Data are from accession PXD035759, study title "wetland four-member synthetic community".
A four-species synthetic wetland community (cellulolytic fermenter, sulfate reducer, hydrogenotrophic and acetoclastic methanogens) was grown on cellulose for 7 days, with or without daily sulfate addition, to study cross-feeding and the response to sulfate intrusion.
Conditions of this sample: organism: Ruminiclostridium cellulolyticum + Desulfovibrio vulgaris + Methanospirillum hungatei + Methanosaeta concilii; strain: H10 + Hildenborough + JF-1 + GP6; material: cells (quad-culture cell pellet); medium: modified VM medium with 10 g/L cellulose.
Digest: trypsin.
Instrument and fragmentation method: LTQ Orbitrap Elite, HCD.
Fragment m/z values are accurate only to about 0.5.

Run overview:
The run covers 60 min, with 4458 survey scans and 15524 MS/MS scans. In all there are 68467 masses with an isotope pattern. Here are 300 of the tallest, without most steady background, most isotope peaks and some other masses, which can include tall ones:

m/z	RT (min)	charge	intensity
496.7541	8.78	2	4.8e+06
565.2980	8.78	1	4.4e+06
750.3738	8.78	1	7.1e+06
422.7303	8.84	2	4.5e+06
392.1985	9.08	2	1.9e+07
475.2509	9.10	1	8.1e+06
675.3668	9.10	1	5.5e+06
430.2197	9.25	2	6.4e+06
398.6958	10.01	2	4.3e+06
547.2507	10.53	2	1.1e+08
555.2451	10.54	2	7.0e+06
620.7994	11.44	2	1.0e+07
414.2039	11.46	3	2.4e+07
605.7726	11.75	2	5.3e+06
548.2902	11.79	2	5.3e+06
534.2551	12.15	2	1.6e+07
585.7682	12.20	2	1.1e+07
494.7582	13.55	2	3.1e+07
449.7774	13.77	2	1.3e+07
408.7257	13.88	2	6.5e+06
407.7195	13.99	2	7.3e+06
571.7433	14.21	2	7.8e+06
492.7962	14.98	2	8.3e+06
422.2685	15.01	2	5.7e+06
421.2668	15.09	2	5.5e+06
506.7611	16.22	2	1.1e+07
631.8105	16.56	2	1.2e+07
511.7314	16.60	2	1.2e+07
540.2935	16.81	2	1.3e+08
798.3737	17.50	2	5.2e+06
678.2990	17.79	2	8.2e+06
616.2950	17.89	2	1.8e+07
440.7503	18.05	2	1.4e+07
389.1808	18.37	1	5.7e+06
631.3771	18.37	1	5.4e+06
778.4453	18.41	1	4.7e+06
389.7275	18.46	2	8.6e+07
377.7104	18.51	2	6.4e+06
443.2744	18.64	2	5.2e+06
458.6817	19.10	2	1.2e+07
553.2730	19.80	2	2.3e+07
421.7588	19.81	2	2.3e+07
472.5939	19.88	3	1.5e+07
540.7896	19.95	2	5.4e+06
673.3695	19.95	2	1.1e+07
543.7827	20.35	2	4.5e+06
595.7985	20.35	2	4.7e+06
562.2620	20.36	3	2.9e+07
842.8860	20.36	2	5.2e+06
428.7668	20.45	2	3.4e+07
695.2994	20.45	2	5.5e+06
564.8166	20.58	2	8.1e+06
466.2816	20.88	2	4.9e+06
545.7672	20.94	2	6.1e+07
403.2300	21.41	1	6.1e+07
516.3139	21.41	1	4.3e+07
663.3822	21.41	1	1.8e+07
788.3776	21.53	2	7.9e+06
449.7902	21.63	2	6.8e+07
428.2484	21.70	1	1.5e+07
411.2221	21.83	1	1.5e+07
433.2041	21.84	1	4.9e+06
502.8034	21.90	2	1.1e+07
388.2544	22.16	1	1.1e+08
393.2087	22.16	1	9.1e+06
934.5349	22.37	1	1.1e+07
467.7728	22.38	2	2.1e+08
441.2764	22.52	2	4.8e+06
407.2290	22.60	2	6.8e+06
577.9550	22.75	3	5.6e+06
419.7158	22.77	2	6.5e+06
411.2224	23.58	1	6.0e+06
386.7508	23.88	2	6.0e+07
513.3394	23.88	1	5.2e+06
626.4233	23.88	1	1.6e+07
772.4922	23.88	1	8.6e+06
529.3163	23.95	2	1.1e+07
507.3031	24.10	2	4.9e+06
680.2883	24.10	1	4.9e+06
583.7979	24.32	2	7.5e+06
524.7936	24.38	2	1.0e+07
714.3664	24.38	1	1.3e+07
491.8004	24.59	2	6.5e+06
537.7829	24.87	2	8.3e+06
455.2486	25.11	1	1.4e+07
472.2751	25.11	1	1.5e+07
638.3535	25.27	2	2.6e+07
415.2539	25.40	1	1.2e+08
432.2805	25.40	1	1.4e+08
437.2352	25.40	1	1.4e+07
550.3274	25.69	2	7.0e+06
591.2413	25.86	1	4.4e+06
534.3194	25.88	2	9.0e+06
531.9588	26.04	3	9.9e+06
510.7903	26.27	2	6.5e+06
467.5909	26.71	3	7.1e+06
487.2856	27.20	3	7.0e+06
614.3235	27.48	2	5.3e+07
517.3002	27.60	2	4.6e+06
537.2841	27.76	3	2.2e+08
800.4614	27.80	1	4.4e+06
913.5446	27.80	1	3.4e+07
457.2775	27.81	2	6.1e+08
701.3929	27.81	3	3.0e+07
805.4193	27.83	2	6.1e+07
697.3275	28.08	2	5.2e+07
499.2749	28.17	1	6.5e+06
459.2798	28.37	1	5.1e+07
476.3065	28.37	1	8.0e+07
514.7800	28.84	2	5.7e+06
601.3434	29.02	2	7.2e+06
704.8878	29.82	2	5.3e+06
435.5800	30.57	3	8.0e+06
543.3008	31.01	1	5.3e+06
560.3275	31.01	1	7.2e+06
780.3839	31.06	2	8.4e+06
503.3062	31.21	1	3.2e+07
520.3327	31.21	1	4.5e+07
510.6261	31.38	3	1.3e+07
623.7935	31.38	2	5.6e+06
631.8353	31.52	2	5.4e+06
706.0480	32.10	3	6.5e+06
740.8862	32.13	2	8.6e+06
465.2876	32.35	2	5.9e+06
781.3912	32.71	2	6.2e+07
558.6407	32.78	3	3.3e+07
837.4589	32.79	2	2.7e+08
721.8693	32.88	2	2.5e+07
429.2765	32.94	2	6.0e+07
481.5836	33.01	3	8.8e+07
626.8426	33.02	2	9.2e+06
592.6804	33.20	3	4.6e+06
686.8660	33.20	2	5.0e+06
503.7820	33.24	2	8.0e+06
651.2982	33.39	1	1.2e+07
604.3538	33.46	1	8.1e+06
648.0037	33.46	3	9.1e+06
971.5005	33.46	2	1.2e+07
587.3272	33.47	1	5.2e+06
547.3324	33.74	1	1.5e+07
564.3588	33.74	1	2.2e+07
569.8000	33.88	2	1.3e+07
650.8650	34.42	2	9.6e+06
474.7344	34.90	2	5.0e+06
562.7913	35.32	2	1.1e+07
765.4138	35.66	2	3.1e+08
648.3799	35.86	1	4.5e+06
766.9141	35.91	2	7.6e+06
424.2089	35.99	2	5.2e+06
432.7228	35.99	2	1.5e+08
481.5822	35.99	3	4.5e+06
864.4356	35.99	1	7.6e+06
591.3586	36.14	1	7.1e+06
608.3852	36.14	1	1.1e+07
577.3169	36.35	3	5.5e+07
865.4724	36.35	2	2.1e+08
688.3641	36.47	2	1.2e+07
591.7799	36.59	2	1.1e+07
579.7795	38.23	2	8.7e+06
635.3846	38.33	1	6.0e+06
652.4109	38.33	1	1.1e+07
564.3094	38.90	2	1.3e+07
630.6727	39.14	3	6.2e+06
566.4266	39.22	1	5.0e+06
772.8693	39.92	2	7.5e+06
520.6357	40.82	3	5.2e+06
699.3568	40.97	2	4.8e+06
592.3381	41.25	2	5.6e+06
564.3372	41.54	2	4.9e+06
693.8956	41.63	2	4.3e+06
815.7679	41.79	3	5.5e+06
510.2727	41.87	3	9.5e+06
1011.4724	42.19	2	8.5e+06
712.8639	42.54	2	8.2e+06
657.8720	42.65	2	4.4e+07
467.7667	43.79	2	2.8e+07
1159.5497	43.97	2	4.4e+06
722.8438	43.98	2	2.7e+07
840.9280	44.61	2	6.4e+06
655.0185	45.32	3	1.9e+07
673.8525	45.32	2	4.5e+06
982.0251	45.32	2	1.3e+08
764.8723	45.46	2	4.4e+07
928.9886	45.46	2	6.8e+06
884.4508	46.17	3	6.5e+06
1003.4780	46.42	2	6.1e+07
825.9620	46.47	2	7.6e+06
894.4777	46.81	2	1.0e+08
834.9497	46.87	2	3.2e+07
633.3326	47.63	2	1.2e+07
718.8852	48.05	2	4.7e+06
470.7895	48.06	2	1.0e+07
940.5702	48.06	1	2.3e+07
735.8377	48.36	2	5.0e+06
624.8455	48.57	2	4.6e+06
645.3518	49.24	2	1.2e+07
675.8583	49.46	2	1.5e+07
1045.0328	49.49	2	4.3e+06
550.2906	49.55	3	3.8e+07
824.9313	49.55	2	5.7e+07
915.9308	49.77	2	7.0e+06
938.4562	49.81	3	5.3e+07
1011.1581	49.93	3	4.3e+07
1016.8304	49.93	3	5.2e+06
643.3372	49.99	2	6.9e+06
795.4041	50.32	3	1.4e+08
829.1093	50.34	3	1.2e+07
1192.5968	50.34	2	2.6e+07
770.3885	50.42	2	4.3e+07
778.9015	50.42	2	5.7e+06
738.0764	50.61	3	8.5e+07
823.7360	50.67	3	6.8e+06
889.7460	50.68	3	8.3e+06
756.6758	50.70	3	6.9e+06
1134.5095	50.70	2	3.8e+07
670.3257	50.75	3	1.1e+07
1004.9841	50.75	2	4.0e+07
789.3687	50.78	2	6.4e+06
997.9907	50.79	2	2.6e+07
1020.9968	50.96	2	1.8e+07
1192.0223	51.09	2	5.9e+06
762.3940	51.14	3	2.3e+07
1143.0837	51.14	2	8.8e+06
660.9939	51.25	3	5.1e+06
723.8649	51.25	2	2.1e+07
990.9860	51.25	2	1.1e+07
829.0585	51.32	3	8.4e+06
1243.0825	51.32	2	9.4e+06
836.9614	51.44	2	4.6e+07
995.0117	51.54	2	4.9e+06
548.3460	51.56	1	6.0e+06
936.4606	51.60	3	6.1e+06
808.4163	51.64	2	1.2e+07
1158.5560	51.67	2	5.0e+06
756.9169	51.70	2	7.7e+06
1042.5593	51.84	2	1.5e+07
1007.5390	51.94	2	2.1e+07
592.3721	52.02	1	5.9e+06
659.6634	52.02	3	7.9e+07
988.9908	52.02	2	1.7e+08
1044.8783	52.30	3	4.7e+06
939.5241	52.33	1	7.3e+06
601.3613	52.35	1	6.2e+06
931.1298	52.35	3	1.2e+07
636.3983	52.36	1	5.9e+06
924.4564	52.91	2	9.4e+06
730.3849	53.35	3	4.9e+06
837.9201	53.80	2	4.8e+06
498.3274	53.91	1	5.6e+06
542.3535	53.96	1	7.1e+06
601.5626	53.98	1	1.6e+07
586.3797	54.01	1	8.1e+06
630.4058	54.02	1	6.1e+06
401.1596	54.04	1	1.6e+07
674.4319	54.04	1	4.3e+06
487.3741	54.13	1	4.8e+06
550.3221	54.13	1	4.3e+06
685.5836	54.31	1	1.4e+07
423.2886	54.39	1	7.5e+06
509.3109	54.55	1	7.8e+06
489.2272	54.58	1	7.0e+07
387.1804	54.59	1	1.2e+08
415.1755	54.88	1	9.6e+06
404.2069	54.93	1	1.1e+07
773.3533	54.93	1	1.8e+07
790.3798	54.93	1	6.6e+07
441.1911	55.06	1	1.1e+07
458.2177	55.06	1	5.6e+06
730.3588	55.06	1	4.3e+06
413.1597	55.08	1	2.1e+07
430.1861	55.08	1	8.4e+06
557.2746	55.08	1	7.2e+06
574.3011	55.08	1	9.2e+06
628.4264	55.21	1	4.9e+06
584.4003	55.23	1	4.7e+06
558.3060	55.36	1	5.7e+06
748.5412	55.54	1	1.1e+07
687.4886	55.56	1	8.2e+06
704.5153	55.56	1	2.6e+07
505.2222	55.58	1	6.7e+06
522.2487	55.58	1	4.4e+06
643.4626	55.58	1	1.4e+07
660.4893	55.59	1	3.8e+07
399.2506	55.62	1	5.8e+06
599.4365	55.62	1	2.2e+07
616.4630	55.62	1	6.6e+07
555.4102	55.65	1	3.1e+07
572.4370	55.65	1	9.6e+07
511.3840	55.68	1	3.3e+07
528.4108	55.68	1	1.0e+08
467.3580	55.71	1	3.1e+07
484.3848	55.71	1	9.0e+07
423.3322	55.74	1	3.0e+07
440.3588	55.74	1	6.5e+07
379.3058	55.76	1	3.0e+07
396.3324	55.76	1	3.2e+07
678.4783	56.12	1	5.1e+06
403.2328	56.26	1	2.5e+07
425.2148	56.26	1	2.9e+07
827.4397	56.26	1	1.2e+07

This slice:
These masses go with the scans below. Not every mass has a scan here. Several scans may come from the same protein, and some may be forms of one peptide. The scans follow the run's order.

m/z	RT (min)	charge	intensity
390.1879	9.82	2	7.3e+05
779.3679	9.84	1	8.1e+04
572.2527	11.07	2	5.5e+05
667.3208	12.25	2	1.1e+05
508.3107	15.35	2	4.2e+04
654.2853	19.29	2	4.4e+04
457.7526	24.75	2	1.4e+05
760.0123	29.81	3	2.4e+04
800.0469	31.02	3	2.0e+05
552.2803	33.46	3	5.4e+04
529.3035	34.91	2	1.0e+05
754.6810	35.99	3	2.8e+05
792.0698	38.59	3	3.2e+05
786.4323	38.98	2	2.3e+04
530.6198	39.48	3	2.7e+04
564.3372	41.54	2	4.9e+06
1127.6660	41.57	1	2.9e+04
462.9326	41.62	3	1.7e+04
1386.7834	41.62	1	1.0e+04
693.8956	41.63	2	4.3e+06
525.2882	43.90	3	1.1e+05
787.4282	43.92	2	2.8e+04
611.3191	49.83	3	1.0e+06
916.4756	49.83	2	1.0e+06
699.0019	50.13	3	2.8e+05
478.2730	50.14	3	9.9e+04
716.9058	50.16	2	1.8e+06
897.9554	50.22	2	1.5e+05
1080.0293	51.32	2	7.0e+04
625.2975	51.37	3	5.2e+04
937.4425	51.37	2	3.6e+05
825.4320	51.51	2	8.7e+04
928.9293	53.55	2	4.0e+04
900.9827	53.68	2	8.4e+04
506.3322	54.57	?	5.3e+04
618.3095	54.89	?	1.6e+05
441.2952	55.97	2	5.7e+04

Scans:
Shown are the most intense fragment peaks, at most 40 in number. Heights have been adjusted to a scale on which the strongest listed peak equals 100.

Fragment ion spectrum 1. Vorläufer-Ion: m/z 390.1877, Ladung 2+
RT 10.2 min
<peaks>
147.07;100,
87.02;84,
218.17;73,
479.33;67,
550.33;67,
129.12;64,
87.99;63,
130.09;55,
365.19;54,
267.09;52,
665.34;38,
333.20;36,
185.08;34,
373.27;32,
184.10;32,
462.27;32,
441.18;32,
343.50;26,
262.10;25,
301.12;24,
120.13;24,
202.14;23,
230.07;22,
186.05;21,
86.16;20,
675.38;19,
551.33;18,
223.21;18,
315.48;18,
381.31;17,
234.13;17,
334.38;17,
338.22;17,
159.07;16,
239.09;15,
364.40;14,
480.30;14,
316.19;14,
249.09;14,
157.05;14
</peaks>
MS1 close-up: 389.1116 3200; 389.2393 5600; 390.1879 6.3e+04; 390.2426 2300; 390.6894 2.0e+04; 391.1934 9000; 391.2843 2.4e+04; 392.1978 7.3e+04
Plausible peptides:
#1 NDANFAK 99%
From: Multifunctional fusion protein (tpiA, B8I4U5)
Peak assignments:
87.02	a1
120.13	imm. F
129.12	y1-H2O
147.07	y1
202.14	a2
218.17	y2
230.07	b2
301.12	b3
333.20	y6^2
365.19	y3
381.31	parent-H2O^2
479.33	y4
480.30	y4 M+1
550.33	y5
551.33	y5 M+1
665.34	y6

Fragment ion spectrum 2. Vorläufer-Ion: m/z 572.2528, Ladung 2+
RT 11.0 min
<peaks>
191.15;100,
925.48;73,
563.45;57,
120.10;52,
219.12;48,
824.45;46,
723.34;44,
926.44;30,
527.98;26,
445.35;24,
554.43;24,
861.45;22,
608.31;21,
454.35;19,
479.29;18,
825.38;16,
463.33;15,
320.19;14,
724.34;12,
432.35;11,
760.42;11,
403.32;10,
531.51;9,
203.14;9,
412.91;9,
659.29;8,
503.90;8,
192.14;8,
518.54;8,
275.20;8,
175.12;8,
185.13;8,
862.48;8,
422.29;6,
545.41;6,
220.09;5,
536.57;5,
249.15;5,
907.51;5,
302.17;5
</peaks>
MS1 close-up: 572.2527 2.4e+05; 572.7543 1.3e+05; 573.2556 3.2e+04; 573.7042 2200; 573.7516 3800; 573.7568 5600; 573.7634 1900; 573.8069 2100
Plausible peptides:
#1 AFTTDEGM(+15.99)QK 99%
From: ATP-dependent 6-phosphofructokinase (pfkA, B8I6U8)
Peak assignments:
120.10	imm. F
191.15	a2
219.12	b2
275.20	y2
302.17	b3-H2O
320.19	b3
403.32	b4-H2O
412.91	y7^2
422.29	y3
454.35	y8-H2O^2
463.33	y8^2
479.29	y4
527.98	y9-H2O^2
563.45	parent-H2O^2
608.31	y5
723.34	y6
724.34	y6 M+1
824.45	y7
825.38	y7 M+1
907.51	y8-H2O
925.48	y8
926.44	y8 M+1

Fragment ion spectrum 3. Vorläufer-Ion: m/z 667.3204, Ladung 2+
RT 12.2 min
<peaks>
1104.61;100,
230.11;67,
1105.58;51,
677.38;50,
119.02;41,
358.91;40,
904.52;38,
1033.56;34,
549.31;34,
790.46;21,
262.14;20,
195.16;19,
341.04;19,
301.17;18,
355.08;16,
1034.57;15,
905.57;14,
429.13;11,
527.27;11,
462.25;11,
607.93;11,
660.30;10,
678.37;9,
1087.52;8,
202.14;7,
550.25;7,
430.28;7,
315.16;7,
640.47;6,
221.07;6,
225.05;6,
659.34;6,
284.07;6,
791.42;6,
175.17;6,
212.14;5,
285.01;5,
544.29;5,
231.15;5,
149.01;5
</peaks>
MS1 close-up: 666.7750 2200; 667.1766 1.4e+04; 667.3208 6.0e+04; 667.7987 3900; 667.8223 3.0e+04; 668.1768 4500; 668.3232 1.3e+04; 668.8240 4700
Plausible peptides:
#1 TQAENLQSAESR 99%
From: Flagellin (DVU_2444, Q729A8, Nitratidesulfovibrio vulgaris)
Peak assignments:
175.17	y1
202.14	a2
212.14	b2-H2O
230.11	b2
262.14	y2
284.07	b3-NH3
301.17	b3
430.28	b4
462.25	y4
527.27	b5-NH3
544.29	b5
549.31	y5
550.25	y5 M+1
607.93	y11-H2O^2
640.47	b6-NH3
659.34	y6-H2O
660.30	y6-NH3
677.38	y6
678.37	y6 M+1
790.46	y7
791.42	y7 M+1
904.52	y8
905.57	y8 M+1
1033.56	y9
1034.57	y9 M+1
1087.52	y10-NH3
1104.61	y10
1105.58	y10 M+1

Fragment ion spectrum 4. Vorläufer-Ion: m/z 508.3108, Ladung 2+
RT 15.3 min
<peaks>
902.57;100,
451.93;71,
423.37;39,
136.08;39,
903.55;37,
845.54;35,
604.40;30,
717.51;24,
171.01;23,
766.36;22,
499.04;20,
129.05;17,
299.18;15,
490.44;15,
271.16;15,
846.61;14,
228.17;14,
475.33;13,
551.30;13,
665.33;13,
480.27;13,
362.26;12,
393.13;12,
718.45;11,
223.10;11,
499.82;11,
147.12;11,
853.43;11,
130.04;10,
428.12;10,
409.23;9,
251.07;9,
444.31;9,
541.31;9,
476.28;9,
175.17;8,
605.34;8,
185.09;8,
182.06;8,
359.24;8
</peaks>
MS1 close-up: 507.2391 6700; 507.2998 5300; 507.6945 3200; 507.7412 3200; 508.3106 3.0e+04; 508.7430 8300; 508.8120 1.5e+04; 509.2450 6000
Plausible peptides:
#1 IGGALELSKK 99%
From: ATP-dependent 6-phosphofructokinase (pfkA, B8I6U8)
Peak assignments:
129.05	y1-H2O
147.12	y1
171.01	b2
228.17	b3
271.16	a4
299.18	b4
359.24	y6^2
362.26	y3
423.37	y8^2
451.93	y9^2
475.33	y4
541.31	b6
604.40	y5
605.34	y5 M+1
717.51	y6
718.45	y6 M+1
845.54	y8
846.61	y8 M+1
902.57	y9
903.55	y9 M+1

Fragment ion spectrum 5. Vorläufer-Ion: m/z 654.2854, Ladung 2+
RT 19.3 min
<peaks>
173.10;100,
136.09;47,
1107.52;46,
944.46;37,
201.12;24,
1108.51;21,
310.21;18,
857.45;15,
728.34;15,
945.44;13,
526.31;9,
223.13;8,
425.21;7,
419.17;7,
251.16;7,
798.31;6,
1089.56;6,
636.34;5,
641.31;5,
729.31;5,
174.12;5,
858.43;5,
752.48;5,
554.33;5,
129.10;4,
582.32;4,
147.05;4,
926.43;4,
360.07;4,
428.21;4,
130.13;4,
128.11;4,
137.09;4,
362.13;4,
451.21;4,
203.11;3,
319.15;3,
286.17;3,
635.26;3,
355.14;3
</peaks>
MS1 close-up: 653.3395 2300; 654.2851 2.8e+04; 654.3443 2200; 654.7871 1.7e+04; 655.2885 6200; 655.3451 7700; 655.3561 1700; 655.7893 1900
Plausible peptides:
#1 SIYSESDTN(+0.98)YK 99%
From: Copper amine oxidase-like N-terminal domain-containing protein (Ccel_3032, B8I8Z2)
Peak assignments:
129.10	y1-H2O
136.09	imm. Y
147.05	y1
173.10	a2
201.12	b2
310.21	y2
425.21	y3
451.21	b4
526.31	y4
554.33	y9^2
641.31	y5
728.34	y6
729.31	y6 M+1
857.45	y7
858.43	y7 M+1
926.43	y8-H2O
944.46	y8
945.44	y8 M+1
1089.56	y9-H2O
1107.52	y9
1108.51	y9 M+1

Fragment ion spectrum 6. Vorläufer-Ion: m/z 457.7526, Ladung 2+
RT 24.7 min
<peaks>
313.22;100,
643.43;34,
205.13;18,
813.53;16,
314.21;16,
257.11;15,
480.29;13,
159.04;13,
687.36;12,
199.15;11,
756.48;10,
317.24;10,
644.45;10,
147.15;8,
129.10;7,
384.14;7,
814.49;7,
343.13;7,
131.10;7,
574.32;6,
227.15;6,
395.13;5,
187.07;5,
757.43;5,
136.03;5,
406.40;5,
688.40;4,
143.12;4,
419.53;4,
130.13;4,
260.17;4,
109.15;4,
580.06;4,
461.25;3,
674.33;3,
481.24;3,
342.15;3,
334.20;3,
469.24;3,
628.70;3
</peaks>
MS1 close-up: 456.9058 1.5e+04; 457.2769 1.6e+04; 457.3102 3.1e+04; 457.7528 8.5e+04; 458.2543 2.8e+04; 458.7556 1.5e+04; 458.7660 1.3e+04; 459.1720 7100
Plausible peptides:
#1 TGIYYGLK 99%
From: ATP-dependent 6-phosphofructokinase (pfkA, B8I6U8)
Peak assignments:
129.10	y1-H2O
131.10	a2
136.03	imm. Y
147.15	y1
159.04	b2
260.17	y2
317.24	y3
480.29	y4
481.24	y4 M+1
643.43	y5
644.45	y5 M+1
756.48	y6
757.43	y6 M+1
813.53	y7
814.49	y7 M+1

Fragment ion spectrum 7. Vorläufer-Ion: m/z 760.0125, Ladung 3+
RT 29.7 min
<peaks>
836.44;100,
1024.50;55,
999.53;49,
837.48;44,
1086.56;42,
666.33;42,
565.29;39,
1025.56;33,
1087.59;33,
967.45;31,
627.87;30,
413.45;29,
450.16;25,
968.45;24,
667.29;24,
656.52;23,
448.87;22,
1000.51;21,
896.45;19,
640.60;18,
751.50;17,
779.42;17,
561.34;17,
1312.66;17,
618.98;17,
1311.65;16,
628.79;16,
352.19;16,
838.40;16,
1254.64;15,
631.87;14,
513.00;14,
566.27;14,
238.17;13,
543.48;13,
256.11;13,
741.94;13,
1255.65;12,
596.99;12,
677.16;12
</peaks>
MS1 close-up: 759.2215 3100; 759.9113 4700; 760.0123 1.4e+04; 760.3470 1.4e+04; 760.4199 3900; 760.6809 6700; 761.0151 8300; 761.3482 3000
Plausible peptides:
#1 TLHPDNM(+15.99)AAGPASYGLTDSMGR 99%
From: GGGtGRT protein (Ccel_0323, B8I5P3)
Peak assignments:
352.19	b3
413.45	b7^2
448.87	b8^2
450.16	y4
513.00	b10^2
561.34	b11^2
565.29	y5
566.27	y5 M+1
596.99	b12^2
618.98	y12-H2O^2
627.87	y12^2
640.60	b13^2
656.52	y13^2
666.33	y6
667.29	y6 M+1
779.42	y7
836.44	y8
837.48	y8 M+1
896.45	b8
967.45	b9
968.45	b9 M+1
999.53	y9
1000.51	y9 M+1
1024.50	b10
1025.56	b10 M+1
1086.56	y10
1087.59	y10 M+1
1254.64	y12
1255.65	y12 M+1
1311.65	y13
1312.66	y13 M+1

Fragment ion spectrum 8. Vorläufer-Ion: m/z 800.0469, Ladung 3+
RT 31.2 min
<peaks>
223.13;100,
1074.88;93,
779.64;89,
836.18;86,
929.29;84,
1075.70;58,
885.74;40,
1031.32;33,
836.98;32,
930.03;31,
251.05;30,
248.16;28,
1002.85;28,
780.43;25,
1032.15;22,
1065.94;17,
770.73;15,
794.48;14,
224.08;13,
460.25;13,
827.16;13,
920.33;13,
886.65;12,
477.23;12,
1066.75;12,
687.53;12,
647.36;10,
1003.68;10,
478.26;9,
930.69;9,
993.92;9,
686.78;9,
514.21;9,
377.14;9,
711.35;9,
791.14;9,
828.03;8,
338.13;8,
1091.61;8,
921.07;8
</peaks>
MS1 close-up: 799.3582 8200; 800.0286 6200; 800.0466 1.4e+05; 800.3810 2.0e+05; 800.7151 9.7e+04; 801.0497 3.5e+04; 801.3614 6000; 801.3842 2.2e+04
Plausible peptides:
#1 SYSGFSVLGQSGHTQNTGINDTK 99%
From: Type IV pilus assembly protein PilO (Ccel_2406, B8I5K0)
Peak assignments:
223.13	a2
248.16	y2
251.05	b2
338.13	b3
377.14	b4-H2O
460.25	y4-NH3
477.23	y4
647.36	y6
686.78	y13^2
779.64	y15^2
836.18	y16^2
885.74	y17^2
929.29	y18^2
1002.85	y19^2
1031.32	y20^2
1074.88	y21^2
1091.61	y10

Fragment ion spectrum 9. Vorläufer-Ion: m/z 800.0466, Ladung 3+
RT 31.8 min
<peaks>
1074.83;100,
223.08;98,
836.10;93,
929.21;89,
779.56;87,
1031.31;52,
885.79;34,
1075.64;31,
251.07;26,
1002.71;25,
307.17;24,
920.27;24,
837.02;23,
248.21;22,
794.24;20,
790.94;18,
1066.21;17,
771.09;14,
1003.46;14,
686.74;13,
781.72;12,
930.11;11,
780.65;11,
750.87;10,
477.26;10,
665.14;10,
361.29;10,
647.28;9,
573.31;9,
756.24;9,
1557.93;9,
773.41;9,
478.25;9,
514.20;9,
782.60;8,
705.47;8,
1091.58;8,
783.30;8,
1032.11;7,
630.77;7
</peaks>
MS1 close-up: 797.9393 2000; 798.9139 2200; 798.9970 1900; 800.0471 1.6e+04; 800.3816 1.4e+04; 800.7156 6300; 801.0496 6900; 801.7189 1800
The same precursor as scan 8. Shared peaks include that scan's y13^2, y15^2, y16^2, y17^2, y18^2, y19^2, y20^2 and y21^2.
Plausible peptides:
#1 SYSGFSVLGQSGHTQNTGINDTK 99%
From: Type IV pilus assembly protein PilO (Ccel_2406, B8I5K0)
Peak assignments:
223.08	a2
248.21	y2
251.07	b2
477.26	y4
573.31	y5-NH3
647.28	y6
686.74	y13^2
750.87	y14^2
779.56	y15^2
794.24	parent-H2O^3
836.10	y16^2
885.79	y17^2
929.21	y18^2
1002.71	y19^2
1031.31	y20^2
1074.83	y21^2
1091.58	y10
1557.93	y15

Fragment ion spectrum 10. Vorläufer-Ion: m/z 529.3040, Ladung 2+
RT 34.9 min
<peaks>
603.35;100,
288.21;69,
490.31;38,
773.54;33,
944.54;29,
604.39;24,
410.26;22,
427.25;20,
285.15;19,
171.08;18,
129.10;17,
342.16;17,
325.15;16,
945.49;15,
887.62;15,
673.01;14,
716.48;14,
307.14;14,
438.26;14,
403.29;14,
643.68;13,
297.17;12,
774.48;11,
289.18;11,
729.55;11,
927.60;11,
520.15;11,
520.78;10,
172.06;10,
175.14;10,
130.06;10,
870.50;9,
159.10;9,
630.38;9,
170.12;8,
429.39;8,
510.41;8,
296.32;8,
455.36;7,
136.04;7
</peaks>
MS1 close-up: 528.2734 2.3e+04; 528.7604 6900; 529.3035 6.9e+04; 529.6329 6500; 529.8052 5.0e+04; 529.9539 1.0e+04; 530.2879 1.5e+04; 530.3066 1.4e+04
Plausible peptides:
#1 LGNGILSDIR 99%
From: Type IV pilus assembly protein PilO (Ccel_2406, B8I5K0)
Peak assignments:
171.08	b2
175.14	y1
285.15	b3
288.21	y2
325.15	b4-NH3
342.16	b4
403.29	y3
427.25	a5
438.26	b5-NH3
455.36	b5
490.31	y4
603.35	y5
604.39	y5 M+1
716.48	y6
773.54	y7
774.48	y7 M+1
870.50	y8-NH3
887.62	y8
944.54	y9
945.49	y9 M+1

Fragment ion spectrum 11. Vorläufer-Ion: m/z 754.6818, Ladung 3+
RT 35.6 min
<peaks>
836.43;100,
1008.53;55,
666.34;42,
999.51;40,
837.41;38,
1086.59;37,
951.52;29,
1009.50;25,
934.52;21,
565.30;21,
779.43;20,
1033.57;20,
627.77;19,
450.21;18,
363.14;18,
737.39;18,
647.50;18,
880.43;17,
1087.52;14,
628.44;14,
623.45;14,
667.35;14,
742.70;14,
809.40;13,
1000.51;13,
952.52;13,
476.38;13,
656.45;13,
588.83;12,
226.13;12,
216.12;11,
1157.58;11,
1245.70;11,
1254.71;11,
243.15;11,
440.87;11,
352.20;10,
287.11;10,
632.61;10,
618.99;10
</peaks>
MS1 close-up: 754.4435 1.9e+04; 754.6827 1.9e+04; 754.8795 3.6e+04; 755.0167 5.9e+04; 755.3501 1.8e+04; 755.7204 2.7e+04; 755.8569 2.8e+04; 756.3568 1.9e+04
Relative to scan 7, this peptide measures about 15.99 Da lighter. Shared peaks include that scan's y6, y7, y8, y9, y10, y12, y12^2 and y13^2. Moved by the same mass, divided by the ion's charge: scan 7's b8 to 880.43, b8^2 to 440.87, b9 to 951.52, b10 to 1008.53, b12^2 to 588.83.
Plausible peptides:
#1 TLHPDNMAAGPASYGLTDSMGR 99%
From: GGGtGRT protein (Ccel_0323, B8I5P3)
Peak assignments:
352.20	b3
363.14	y3
440.87	b8^2
450.21	y4
476.38	b9^2
565.30	y5
588.83	b12^2
618.99	y12-H2O^2
623.45	b13-H2O^2
627.77	y12^2
632.61	b13^2
647.50	y13-H2O^2
656.45	y13^2
666.34	y6
667.35	y6 M+1
742.70	b15^2
779.43	y7
809.40	b7
836.43	y8
837.41	y8 M+1
880.43	b8
934.52	b9-NH3
951.52	b9
952.52	b9 M+1
999.51	y9
1000.51	y9 M+1
1008.53	b10
1009.50	b10 M+1
1086.59	y10
1087.52	y10 M+1
1157.58	y11
1254.71	y12

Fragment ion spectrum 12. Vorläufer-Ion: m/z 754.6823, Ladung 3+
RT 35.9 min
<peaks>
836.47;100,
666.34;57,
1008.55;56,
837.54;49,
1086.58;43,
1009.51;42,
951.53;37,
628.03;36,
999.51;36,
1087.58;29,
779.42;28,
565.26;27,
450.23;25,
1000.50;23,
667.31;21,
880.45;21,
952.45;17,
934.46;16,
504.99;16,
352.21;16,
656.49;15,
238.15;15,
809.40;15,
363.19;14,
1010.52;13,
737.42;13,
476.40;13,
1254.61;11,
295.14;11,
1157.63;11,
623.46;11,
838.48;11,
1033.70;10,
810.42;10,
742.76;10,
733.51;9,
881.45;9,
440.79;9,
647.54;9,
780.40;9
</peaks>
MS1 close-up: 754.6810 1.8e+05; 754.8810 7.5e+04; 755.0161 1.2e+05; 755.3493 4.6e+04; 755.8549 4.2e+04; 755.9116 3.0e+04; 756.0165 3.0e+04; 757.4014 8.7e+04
The same precursor as scan 11 and at about the same time. The peaks in common include that scan's y7, y8, y9, y10, y11, y12, y12^2 and y13^2.
Plausible peptides:
#1 TLHPDNMAAGPASYGLTDSMGR 99%
From: GGGtGRT protein (Ccel_0323, B8I5P3)
Peak assignments:
352.21	b3
363.19	y3
440.79	b8^2
450.23	y4
476.40	b9^2
504.99	b10^2
565.26	y5
623.46	b13-H2O^2
628.03	y12^2
647.54	y13-H2O^2
656.49	y13^2
666.34	y6
667.31	y6 M+1
733.51	b15-H2O^2
742.76	b15^2
779.42	y7
780.40	y7 M+1
809.40	b7
810.42	b7 M+1
836.47	y8
837.54	y8 M+1
880.45	b8
881.45	b8 M+1
934.46	b9-NH3
951.53	b9
952.45	b9 M+1
999.51	y9
1000.50	y9 M+1
1008.55	b10
1009.51	b10 M+1
1086.58	y10
1157.63	y11
1254.61	y12

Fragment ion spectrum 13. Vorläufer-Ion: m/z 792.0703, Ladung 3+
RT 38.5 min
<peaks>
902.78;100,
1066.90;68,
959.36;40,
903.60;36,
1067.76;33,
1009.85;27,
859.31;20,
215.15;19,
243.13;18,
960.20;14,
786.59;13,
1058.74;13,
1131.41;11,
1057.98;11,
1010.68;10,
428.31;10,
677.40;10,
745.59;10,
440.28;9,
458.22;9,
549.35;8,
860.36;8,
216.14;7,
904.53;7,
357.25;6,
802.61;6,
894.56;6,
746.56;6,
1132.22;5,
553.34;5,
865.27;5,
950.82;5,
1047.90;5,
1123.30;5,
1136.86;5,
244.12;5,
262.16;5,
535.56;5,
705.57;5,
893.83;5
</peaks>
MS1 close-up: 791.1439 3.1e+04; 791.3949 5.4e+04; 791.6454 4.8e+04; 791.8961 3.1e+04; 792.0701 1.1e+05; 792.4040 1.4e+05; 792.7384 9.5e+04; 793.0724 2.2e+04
Relative to scan 3, the neutral mass is about 1040.56 Da heavier. Shared peaks include that scan's y2, y5 and y6.
Plausible peptides:
#1 LENTISNLRTQAENLQSAESR 99%
From: Flagellin (DVU_2444, Q729A8, Nitratidesulfovibrio vulgaris)
Peak assignments:
215.15	a2
243.13	b2
262.16	y2
357.25	b3
440.28	b4-H2O
458.22	b4
549.35	y5
677.40	y6
745.59	y13^2
859.31	y15^2
902.78	y16^2
959.36	y17^2
1009.85	y18^2
1066.90	y19^2
1131.41	y20^2

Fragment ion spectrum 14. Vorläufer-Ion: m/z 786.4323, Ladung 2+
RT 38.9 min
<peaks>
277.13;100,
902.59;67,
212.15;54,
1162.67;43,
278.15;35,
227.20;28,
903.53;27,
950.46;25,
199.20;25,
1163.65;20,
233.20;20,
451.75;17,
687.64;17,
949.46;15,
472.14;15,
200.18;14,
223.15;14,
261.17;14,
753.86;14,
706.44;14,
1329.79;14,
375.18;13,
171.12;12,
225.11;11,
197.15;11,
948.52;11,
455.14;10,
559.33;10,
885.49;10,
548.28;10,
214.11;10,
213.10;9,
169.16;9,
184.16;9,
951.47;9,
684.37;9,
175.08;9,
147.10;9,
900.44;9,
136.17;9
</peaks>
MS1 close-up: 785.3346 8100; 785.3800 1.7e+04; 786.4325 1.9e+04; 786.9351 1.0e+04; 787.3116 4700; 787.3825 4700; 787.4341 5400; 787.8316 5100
Plausible peptides:
#1 VVPNPYPVFINNAK 90%
From: Copper amine oxidase-like N-terminal domain-containing protein (Ccel_3032, B8I8Z2)
Peak assignments:
136.17	imm. Y
147.10	y1
171.12	a2
199.20	b2
451.75	y8^2
559.33	y5
687.64	y12^2
706.44	y6
885.49	y8-NH3
902.59	y8
903.53	y8 M+1
1162.67	y10
1163.65	y10 M+1

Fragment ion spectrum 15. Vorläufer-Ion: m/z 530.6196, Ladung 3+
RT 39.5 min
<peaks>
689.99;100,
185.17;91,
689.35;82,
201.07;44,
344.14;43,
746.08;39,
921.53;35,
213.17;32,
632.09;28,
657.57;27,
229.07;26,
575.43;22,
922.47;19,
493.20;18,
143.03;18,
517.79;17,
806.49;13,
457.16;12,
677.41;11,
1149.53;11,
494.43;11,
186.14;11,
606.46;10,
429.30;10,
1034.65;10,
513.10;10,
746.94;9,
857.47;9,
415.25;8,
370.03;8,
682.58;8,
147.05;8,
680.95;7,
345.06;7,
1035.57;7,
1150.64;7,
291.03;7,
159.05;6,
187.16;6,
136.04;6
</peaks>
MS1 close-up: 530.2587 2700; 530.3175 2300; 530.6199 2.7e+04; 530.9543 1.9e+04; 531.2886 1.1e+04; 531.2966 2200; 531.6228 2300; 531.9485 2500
Plausible peptides:
#1 VIDLDIDEALAM(+15.99)KK 99%
From: ATP-dependent 6-phosphofructokinase (pfkA, B8I6U8)
Peak assignments:
147.05	y1
185.17	a2
213.17	b2
457.16	b8^2
493.20	y4 or b9^2
517.79	y9^2
575.43	y10^2
606.46	y5
632.09	y11^2
677.41	y6
689.35	y12^2
746.08	y13^2
806.49	y7
921.53	y8
922.47	y8 M+1
1034.65	y9
1035.57	y9 M+1
1149.53	y10

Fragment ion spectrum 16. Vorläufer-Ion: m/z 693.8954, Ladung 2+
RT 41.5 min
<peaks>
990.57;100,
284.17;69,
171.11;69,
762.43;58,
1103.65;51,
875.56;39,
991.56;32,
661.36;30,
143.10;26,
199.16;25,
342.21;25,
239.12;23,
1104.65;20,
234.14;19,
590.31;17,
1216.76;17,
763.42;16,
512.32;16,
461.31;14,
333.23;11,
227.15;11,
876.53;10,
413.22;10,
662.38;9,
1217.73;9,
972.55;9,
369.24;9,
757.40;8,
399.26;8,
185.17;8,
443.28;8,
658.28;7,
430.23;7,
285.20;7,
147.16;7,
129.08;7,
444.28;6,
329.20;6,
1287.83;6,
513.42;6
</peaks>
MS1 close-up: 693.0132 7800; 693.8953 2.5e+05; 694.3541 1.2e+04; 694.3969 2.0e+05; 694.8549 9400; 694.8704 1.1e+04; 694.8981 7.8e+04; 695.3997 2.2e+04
Plausible peptides:
#1 VALLDLTAEQVSK 99%
From: Multifunctional fusion protein (tpiA, B8I4U5)
Peak assignments:
129.08	y1-H2O
143.10	a2
147.16	y1
171.11	b2
234.14	y2
284.17	b3
333.23	y3
369.24	a4
443.28	y4-H2O
461.31	y4
512.32	b5
513.42	b5 M+1
590.31	y5
661.36	y6
662.38	y6 M+1
762.43	y7
763.42	y7 M+1
875.56	y8
876.53	y8 M+1
972.55	y9-H2O
990.57	y9
991.56	y9 M+1
1103.65	y10
1104.65	y10 M+1
1216.76	y11
1217.73	y11 M+1
1287.83	y12

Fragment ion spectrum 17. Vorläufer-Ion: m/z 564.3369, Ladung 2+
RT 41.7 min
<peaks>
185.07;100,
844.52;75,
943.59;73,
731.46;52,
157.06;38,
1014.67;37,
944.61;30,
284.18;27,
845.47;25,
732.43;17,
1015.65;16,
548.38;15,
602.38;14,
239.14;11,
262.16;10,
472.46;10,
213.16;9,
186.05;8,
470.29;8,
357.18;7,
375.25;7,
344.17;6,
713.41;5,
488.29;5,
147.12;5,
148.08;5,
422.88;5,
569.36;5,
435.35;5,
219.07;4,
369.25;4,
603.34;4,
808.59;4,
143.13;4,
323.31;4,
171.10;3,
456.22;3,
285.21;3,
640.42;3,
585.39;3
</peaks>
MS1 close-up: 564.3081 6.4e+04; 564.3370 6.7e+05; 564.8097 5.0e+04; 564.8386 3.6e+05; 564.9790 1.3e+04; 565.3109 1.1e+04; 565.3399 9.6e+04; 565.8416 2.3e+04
Plausible peptides:
#1 IAVIENLIDK 99%
From: Multifunctional fusion protein (tpiA, B8I4U5)
Peak assignments:
147.12	y1
157.06	a2
185.07	b2
262.16	y2
284.18	b3
369.25	a4
375.25	y3
422.88	y7^2
470.29	y4-H2O
472.46	y8^2
488.29	y4
585.39	y5-NH3
602.38	y5
603.34	y5 M+1
640.42	b6
713.41	y6-H2O
731.46	y6
732.43	y6 M+1
844.52	y7
845.47	y7 M+1
943.59	y8
944.61	y8 M+1
1014.67	y9
1015.65	y9 M+1

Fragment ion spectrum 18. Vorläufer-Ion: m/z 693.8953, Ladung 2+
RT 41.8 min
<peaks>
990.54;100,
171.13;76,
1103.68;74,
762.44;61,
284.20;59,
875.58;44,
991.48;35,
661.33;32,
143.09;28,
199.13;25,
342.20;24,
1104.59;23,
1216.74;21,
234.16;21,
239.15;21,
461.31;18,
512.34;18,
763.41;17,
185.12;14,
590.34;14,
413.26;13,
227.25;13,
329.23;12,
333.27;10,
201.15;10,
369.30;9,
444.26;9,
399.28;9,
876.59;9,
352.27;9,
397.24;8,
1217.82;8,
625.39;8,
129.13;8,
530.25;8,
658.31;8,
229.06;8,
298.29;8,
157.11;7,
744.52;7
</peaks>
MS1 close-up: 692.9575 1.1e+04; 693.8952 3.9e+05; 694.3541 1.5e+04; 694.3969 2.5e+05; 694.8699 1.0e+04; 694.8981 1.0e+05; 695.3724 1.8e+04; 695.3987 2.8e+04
Same precursor as scan 16 and at about the same time. The peaks in common include that scan's y4, y5, y6, y7, y8, y9, y10 and y11.
Plausible peptides:
#1 VALLDLTAEQVSK 99%
From: Multifunctional fusion protein (tpiA, B8I4U5)
Peak assignments:
129.13	y1-H2O
143.09	a2
171.13	b2
234.16	y2
284.20	b3
333.27	y3
369.30	a4
397.24	b4
444.26	y4-NH3
461.31	y4
512.34	b5
590.34	y5
625.39	b6
661.33	y6
744.52	y7-H2O
762.44	y7
763.41	y7 M+1
875.58	y8
876.59	y8 M+1
990.54	y9
991.48	y9 M+1
1103.68	y10
1104.59	y10 M+1
1216.74	y11
1217.82	y11 M+1

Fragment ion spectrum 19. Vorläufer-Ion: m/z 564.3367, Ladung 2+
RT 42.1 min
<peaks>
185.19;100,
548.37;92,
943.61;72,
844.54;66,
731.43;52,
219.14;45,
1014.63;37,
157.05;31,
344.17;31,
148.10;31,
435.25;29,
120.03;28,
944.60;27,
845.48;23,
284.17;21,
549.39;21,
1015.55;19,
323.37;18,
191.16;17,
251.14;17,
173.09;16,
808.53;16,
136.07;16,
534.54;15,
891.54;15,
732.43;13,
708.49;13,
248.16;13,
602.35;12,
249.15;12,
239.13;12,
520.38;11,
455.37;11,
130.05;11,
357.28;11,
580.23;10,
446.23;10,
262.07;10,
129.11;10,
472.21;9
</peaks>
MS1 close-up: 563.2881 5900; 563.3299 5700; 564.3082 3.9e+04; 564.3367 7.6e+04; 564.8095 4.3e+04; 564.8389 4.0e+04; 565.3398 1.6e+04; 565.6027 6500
Same precursor as scan 17 and at about the same time. Recurring here: that scan's b2, b3, y2, y5, y6, y7, y8 and y9.
Plausible peptides:
#1 IAVIENLIDK 99%
From: Multifunctional fusion protein (tpiA, B8I4U5)
Peak assignments:
129.11	y1-H2O
130.05	y1-NH3
157.05	a2
185.19	b2
262.07	y2
284.17	b3
357.28	y3-H2O or y6-H2O^2
602.35	y5
731.43	y6
732.43	y6 M+1
844.54	y7
845.48	y7 M+1
943.61	y8
944.60	y8 M+1
1014.63	y9
1015.55	y9 M+1

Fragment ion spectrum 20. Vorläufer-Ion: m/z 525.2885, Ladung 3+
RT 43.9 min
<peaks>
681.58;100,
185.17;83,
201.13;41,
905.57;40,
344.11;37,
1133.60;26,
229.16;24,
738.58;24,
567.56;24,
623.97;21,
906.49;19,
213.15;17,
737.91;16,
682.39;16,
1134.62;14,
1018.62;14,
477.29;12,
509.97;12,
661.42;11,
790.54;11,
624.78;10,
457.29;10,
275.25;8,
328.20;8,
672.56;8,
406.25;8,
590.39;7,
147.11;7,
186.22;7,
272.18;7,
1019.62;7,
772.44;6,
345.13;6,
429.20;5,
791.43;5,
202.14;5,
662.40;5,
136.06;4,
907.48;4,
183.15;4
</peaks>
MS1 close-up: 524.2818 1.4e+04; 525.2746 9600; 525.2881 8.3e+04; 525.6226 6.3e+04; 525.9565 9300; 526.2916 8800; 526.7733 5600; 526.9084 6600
Against scan 15, this peptide measures about 15.99 Da lighter. The peaks in common include that scan's b2, b8^2 and y1. Shifted by that mass: scan 15's y5 to 590.39, y6 to 661.42, y7 to 790.54, y8 to 905.57, y9 to 1018.62.
Plausible peptides:
#1 VIDLDIDEALAMKK 99%
From: ATP-dependent 6-phosphofructokinase (pfkA, B8I6U8)
Peak assignments:
147.11	y1
185.17	a2
213.15	b2
275.25	y2
328.20	b3
406.25	y3
457.29	b8^2
477.29	y4
509.97	y9^2
567.56	y10^2
590.39	y5
623.97	y11^2
661.42	y6
662.40	y6 M+1
672.56	y12-H2O^2
681.58	y12^2
737.91	y13^2
772.44	y7-H2O
790.54	y7
791.43	y7 M+1
905.57	y8
906.49	y8 M+1
1018.62	y9
1019.62	y9 M+1
1133.60	y10
1134.62	y10 M+1

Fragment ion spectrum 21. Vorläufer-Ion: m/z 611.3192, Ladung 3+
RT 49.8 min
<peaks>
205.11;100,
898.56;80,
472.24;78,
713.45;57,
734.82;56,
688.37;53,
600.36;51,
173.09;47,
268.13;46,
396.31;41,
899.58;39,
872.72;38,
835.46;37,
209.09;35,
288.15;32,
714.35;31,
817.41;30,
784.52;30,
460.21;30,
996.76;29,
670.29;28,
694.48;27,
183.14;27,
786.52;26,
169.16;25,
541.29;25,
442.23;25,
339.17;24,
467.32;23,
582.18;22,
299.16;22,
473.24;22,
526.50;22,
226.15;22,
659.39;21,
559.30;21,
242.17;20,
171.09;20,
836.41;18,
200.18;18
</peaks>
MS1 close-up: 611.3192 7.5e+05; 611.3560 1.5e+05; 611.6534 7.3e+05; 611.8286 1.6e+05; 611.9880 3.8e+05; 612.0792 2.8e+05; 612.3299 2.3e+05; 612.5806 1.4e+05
Plausible peptides:
#1 TASEAVEFVNALKPAVAD 99%
From: Multifunctional fusion protein (tpiA, B8I4U5)
Peak assignments:
173.09	b2
205.11	y2
242.17	b3-H2O
442.23	b5-H2O
460.21	b5
472.24	y5
473.24	y5 M+1
541.29	b6-H2O
559.30	b6
600.36	y6
670.29	b7-H2O
688.37	b7
713.45	y7
714.35	y7 M+1
784.52	y8
817.41	b8-H2O
835.46	b8
836.41	b8 M+1
898.56	y9
899.58	y9 M+1

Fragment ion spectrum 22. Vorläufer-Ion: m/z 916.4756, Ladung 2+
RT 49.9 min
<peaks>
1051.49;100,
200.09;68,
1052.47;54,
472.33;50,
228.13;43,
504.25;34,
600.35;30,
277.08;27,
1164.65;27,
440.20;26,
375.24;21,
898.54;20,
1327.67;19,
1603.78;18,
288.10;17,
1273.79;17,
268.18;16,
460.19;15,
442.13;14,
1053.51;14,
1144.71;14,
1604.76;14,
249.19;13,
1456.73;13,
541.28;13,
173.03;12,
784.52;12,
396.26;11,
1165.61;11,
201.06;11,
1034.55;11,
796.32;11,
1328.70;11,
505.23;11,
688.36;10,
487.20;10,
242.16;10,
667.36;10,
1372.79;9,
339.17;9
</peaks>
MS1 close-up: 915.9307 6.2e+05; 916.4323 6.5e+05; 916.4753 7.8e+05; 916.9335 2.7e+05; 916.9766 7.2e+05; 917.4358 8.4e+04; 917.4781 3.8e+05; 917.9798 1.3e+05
The same neutral mass as scan 21, in a different charge state and at about the same time. Shared peaks include scan 21's b2, b5, b7, y5, y6, y8 and y9.
Plausible peptides:
#1 TASEAVEFVNALKPAVAD 99%
From: Multifunctional fusion protein (tpiA, B8I4U5)
Peak assignments:
173.03	b2
242.16	b3-H2O
375.24	y4
442.13	b5-H2O
460.19	b5
472.33	y5
541.28	b6-H2O
600.35	y6
688.36	b7
784.52	y8
898.54	y9
1144.71	y11
1273.79	y12
1372.79	y13

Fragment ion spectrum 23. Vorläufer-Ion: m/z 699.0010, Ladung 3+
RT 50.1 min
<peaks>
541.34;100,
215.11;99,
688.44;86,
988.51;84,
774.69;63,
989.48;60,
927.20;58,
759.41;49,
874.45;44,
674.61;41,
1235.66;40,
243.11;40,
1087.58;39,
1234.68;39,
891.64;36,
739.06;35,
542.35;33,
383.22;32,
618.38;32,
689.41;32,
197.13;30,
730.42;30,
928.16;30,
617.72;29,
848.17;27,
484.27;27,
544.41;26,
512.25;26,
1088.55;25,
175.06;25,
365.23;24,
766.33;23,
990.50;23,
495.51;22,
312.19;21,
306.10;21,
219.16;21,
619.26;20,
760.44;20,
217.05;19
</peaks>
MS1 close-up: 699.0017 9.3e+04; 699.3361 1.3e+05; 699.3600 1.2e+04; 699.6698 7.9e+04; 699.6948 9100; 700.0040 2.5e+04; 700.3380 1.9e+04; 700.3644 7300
Plausible peptides:
#1 ELASM(+15.99)AEIFVNDAFGTAHR 99%
From: Multifunctional fusion protein (tpiA, B8I4U5)
Peak assignments:
175.06	y1
215.11	a2
243.11	b2
312.19	y2
365.23	y3-H2O
383.22	y3
484.27	y4
541.34	y5
542.35	y5 M+1
544.41	y10^2
617.72	y11^2
674.61	y12^2
688.44	y6
689.41	y6 M+1
739.06	y13^2
759.41	y7
760.44	y7 M+1
774.69	y14^2
848.17	y15^2 or b16-H2O^2
874.45	y8
891.64	y16^2
927.20	y17^2
988.51	y9
989.48	y9 M+1
1087.58	y10
1088.55	y10 M+1
1234.68	y11

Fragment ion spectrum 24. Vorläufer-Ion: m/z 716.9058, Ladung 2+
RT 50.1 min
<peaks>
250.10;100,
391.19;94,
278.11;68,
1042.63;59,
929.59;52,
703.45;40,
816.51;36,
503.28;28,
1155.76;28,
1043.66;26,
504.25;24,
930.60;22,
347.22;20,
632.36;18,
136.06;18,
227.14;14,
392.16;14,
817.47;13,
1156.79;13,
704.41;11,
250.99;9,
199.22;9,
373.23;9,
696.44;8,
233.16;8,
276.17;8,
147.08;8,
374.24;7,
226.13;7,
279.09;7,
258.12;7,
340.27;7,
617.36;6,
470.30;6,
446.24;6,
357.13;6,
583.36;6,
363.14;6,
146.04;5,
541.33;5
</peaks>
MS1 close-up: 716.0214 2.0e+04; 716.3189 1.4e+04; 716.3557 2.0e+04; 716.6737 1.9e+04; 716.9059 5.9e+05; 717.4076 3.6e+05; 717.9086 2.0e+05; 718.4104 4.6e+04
Plausible peptides:
#1 NYIIILAEGVAEK 99%
From: ATP-dependent 6-phosphofructokinase (pfkA, B8I6U8)
Peak assignments:
136.06	imm. Y
147.08	y1
250.10	a2
258.12	y2-H2O
276.17	y2
278.11	b2
347.22	y3
363.14	a3
373.23	b3-H2O
391.19	b3
392.16	b3 M+1
446.24	y4
503.28	y5
617.36	b5
632.36	y6
703.45	y7
704.41	y7 M+1
816.51	y8
817.47	y8 M+1
929.59	y9
930.60	b8
1042.63	y10
1043.66	y10 M+1
1155.76	y11
1156.79	y11 M+1

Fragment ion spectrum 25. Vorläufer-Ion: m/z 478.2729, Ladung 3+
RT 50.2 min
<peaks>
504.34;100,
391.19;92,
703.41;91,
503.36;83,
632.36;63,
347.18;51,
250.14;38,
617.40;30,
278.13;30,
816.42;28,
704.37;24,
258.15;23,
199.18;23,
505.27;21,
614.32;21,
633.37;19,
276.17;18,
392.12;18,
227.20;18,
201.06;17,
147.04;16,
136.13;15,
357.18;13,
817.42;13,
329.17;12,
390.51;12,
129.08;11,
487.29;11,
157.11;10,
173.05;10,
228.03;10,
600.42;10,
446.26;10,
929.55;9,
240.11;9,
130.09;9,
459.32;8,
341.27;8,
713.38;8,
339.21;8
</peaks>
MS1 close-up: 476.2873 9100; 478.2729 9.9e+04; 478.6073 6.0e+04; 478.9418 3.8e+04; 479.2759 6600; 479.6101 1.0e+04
The same neutral mass as scan 24, at another charge and at about the same time. Shared peaks include scan 24's y2, y3, y4, y5, y6, y7, y8 and y9.
Plausible peptides:
#1 NYIIILAEGVAEK 99%
From: ATP-dependent 6-phosphofructokinase (pfkA, B8I6U8)
Peak assignments:
129.08	y1-H2O
136.13	imm. Y
147.04	y1
250.14	a2
258.15	y2-H2O
276.17	y2
278.13	b2
329.17	y3-H2O
347.18	y3
391.19	b3
392.12	b3 M+1
446.26	y4
487.29	b4-NH3
503.36	y5
504.34	b4
505.27	b4 M+1
600.42	b5-NH3
614.32	y6-H2O
617.40	b5
632.36	y6
633.37	y6 M+1
703.41	y7
704.37	y7 M+1
816.42	y8
817.42	y8 M+1
929.55	y9

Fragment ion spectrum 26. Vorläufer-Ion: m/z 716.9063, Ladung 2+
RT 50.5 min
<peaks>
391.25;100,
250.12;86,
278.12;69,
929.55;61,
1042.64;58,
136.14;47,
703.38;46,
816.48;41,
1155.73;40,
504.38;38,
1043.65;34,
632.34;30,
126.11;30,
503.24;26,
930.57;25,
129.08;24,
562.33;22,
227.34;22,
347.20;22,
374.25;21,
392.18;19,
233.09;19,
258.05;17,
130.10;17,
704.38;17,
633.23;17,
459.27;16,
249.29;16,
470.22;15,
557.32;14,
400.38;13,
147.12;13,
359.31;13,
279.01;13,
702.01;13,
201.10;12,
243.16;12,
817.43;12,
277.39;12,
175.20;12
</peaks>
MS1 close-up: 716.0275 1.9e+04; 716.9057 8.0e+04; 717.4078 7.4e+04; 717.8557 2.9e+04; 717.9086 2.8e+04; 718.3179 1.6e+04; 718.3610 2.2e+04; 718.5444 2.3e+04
The same precursor as scan 24 and at about the same time. Recurring here: scan 24's y3, y5, y6, y7, y8, y9, y10 and y11.
Plausible peptides:
#1 NYIIILAEGVAEK 99%
From: ATP-dependent 6-phosphofructokinase (pfkA, B8I6U8)
Peak assignments:
129.08	y1-H2O
136.14	imm. Y
147.12	y1
250.12	a2
278.12	b2
347.20	y3
374.25	b3-NH3
391.25	b3
392.18	b3 M+1
503.24	y5
504.38	b4
632.34	y6
703.38	y7
704.38	y7 M+1
816.48	y8
817.43	y8 M+1
929.55	y9
930.57	b8
1042.64	y10
1043.65	y10 M+1
1155.73	y11

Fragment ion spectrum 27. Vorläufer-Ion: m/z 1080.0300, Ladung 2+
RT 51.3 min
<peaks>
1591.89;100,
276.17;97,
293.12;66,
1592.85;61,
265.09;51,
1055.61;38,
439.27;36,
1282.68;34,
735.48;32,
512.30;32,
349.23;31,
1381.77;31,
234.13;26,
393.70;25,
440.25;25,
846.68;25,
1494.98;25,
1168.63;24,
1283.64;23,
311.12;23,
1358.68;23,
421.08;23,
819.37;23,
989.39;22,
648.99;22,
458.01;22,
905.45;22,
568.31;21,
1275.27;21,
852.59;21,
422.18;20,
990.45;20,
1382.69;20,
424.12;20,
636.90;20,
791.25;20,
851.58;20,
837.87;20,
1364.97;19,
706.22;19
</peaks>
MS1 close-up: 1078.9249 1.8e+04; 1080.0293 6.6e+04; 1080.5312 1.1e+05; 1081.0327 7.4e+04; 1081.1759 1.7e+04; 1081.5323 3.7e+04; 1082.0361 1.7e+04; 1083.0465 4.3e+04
Plausible peptides:
#1 EYFQPIVNLSLEDVYN(+0.98)SK 98%
From: Copper amine oxidase-like N-terminal domain-containing protein (Ccel_3032, B8I8Z2)
Peak assignments:
234.13	y2
265.09	a2
293.12	b2
349.23	y3
440.25	b3
512.30	y4
568.31	b4
851.58	y15-H2O^2
1055.61	y9
1168.63	y10
1282.68	y11
1283.64	y11 M+1
1381.77	y12
1382.69	y12 M+1
1494.98	y13
1591.89	y14
1592.85	y14 M+1

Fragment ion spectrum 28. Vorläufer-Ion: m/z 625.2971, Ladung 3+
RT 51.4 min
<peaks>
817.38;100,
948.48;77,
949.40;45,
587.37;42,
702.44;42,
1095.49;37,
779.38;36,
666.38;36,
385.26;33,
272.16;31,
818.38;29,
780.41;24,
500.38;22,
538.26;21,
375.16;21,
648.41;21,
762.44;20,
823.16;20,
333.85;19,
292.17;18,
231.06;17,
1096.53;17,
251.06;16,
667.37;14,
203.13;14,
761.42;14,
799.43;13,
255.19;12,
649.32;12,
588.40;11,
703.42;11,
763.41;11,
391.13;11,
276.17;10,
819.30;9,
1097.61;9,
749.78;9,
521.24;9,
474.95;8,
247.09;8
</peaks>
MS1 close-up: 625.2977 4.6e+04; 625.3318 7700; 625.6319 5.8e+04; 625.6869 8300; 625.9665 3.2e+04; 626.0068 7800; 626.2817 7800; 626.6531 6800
Plausible peptides:
#1 QFVYQIFMDDSDLPR 99%
From: Type IV pilus assembly protein PilO (Ccel_2406, B8I5K0)
Peak assignments:
255.19	y2-NH3
272.16	y2
276.17	b2
333.85	b5^2
375.16	b3
385.26	y3
474.95	y8^2
500.38	y4
521.24	b4-NH3
538.26	b4
587.37	y5
588.40	y5 M+1
648.41	b5-H2O
666.38	b5
667.37	b5 M+1
702.44	y6
703.42	y6 M+1
761.42	b6-H2O
762.44	b6-NH3
763.41	b6-NH3 M+1
779.38	b6
780.41	b6 M+1
817.38	y7
818.38	y7 M+1
948.48	y8
949.40	y8 M+1
1095.49	y9
1096.53	y9 M+1

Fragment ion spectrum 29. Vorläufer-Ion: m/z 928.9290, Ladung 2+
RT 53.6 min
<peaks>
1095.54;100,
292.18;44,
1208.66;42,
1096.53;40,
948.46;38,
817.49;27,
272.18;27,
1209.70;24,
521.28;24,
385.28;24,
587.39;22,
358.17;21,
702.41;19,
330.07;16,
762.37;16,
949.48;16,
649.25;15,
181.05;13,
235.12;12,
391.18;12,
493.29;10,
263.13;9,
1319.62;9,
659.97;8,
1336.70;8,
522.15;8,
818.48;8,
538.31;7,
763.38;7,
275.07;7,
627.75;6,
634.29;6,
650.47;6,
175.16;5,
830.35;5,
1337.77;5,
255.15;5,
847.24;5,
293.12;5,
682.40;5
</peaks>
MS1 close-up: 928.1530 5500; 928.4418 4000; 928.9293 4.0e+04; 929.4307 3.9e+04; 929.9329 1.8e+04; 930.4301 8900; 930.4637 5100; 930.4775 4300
Against scan 28, the neutral mass is about 17.03 Da lighter. The peaks in common include scan 28's y2, y3, y5, y6, y7, y8 and y9. Shifted by that mass: that scan's b3 to 358.17, b4 to 521.28, b5 to 649.25, b6 to 762.37.
Plausible peptides:
#1 (-17.03)-QFVYQIFMDDSDLPR 99%
From: Type IV pilus assembly protein PilO (Ccel_2406, B8I5K0)
Peak assignments:
175.16	y1
255.15	y2-NH3
272.18	y2
358.17	b3
385.28	y3
493.29	a4
521.28	b4
522.15	b4 M+1
587.39	y5
649.25	b5
659.97	y11-H2O^2
702.41	y6
762.37	b6
763.38	b6 M+1
817.49	y7
818.48	y7 M+1
948.46	y8
949.48	y8 M+1
1095.54	y9
1096.53	y9 M+1
1208.66	y10
1209.70	y10 M+1
1319.62	y11-NH3
1336.70	y11
1337.77	y11 M+1

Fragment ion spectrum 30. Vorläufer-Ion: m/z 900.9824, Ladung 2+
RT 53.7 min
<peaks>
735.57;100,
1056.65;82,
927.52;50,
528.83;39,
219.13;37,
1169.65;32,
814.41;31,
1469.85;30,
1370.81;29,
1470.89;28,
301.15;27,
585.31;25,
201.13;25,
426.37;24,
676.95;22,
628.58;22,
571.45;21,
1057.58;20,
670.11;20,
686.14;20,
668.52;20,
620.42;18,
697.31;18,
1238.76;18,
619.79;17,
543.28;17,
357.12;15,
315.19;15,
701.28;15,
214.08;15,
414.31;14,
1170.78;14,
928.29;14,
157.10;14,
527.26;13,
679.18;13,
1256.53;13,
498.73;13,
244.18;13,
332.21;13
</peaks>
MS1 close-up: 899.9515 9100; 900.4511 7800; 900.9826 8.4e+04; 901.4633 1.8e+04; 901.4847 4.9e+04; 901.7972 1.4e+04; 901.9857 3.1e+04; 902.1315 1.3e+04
Plausible peptides:
#1 KDIDNDLLELSNVLSI 99%
From: ATP-dependent 6-phosphofructokinase (pfkA, B8I6U8)
Peak assignments:
201.13	y2-H2O
219.13	y2
244.18	b2
315.19	y3-NH3
332.21	y3
357.12	b3
414.31	y4-NH3
528.83	b9^2
585.31	b10^2
686.14	b12^2
701.28	b6
735.57	b13^2
814.41	b7
927.52	b8
1056.65	b9
1057.58	b9 M+1
1169.65	b10
1170.78	b10 M+1
1238.76	b11-H2O
1256.53	b11
1370.81	b12
1469.85	b13
1470.89	b13 M+1

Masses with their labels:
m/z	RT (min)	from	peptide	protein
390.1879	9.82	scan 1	NDANFAK	tpiA
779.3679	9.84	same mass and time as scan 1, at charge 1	NDANFAK	tpiA
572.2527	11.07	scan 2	AFTTDEGM(+15.99)QK	pfkA
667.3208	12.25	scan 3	TQAENLQSAESR	Flagellin (Q729A8)
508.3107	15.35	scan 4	IGGALELSKK	pfkA
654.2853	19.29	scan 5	SIYSESDTN(+0.98)YK	Copper amine oxidase-like N-terminal domain-containing protein (B8I8Z2)
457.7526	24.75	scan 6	TGIYYGLK	pfkA
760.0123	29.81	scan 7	TLHPDNM(+15.99)AAGPASYGLTDSMGR	GGGtGRT protein (B8I5P3)
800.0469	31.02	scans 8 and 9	SYSGFSVLGQSGHTQNTGINDTK	Type IV pilus assembly protein PilO (B8I5K0)
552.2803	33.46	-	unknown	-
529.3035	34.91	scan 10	LGNGILSDIR	Type IV pilus assembly protein PilO (B8I5K0)
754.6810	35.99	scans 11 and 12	TLHPDNMAAGPASYGLTDSMGR	GGGtGRT protein (B8I5P3)
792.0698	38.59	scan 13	LENTISNLRTQAENLQSAESR	Flagellin (Q729A8)
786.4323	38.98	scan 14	VVPNPYPVFINNAK	Copper amine oxidase-like N-terminal domain-containing protein (B8I8Z2)
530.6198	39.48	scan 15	VIDLDIDEALAM(+15.99)KK	pfkA
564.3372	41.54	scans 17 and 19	IAVIENLIDK	tpiA
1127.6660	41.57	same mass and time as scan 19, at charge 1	IAVIENLIDK	tpiA
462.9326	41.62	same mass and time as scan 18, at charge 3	VALLDLTAEQVSK	tpiA
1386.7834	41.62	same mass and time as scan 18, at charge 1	VALLDLTAEQVSK	tpiA
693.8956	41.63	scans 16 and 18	VALLDLTAEQVSK	tpiA
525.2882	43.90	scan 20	VIDLDIDEALAMKK	pfkA
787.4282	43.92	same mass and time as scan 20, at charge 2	VIDLDIDEALAMKK	pfkA
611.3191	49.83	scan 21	TASEAVEFVNALKPAVAD	tpiA
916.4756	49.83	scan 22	TASEAVEFVNALKPAVAD	tpiA
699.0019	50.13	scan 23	ELASM(+15.99)AEIFVNDAFGTAHR	tpiA
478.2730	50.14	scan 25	NYIIILAEGVAEK	pfkA
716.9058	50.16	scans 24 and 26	NYIIILAEGVAEK	pfkA
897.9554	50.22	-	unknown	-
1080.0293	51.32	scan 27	EYFQPIVNLSLEDVYN(+0.98)SK	Copper amine oxidase-like N-terminal domain-containing protein (B8I8Z2)
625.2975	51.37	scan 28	QFVYQIFMDDSDLPR	Type IV pilus assembly protein PilO (B8I5K0)
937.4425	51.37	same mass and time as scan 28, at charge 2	QFVYQIFMDDSDLPR	Type IV pilus assembly protein PilO (B8I5K0)
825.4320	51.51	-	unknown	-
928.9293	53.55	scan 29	(-17.03)-QFVYQIFMDDSDLPR	Type IV pilus assembly protein PilO (B8I5K0)
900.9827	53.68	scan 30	KDIDNDLLELSNVLSI	pfkA
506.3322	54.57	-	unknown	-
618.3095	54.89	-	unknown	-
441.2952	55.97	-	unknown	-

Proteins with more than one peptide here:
- Scans 1, 16, 17, 18, 19, 21, 22 and 23: 5 peptides of Multifunctional fusion protein (tpiA, B8I4U5). These scans cover residues 130-155, 206-215, 413-430 and 546-558 of its 646 residues.
- Scans 2, 4, 6, 15, 20, 24, 25, 26 and 30: 6 peptides of ATP-dependent 6-phosphofructokinase (pfkA, B8I6U8). These scans cover residues 29-36, 78-87, 219-241 and 299-327 of its 327 residues.
- Scans 3 and 13: 2 peptides of Flagellin (DVU_2444, Q729A8, Nitratidesulfovibrio vulgaris). These scans cover residues 234-254 of its 297 residues.
- Scans 5, 14 and 27: 3 peptides of Copper amine oxidase-like N-terminal domain-containing protein (Ccel_3032, B8I8Z2). These scans cover residues 28-41, 144-154 and 201-218 of its 220 residues.
- Scans 8, 9, 10, 28 and 29: 3 peptides of Type IV pilus assembly protein PilO (Ccel_2406, B8I5K0). These scans cover residues 157-166, 285-307 and 439-453 of its 466 residues.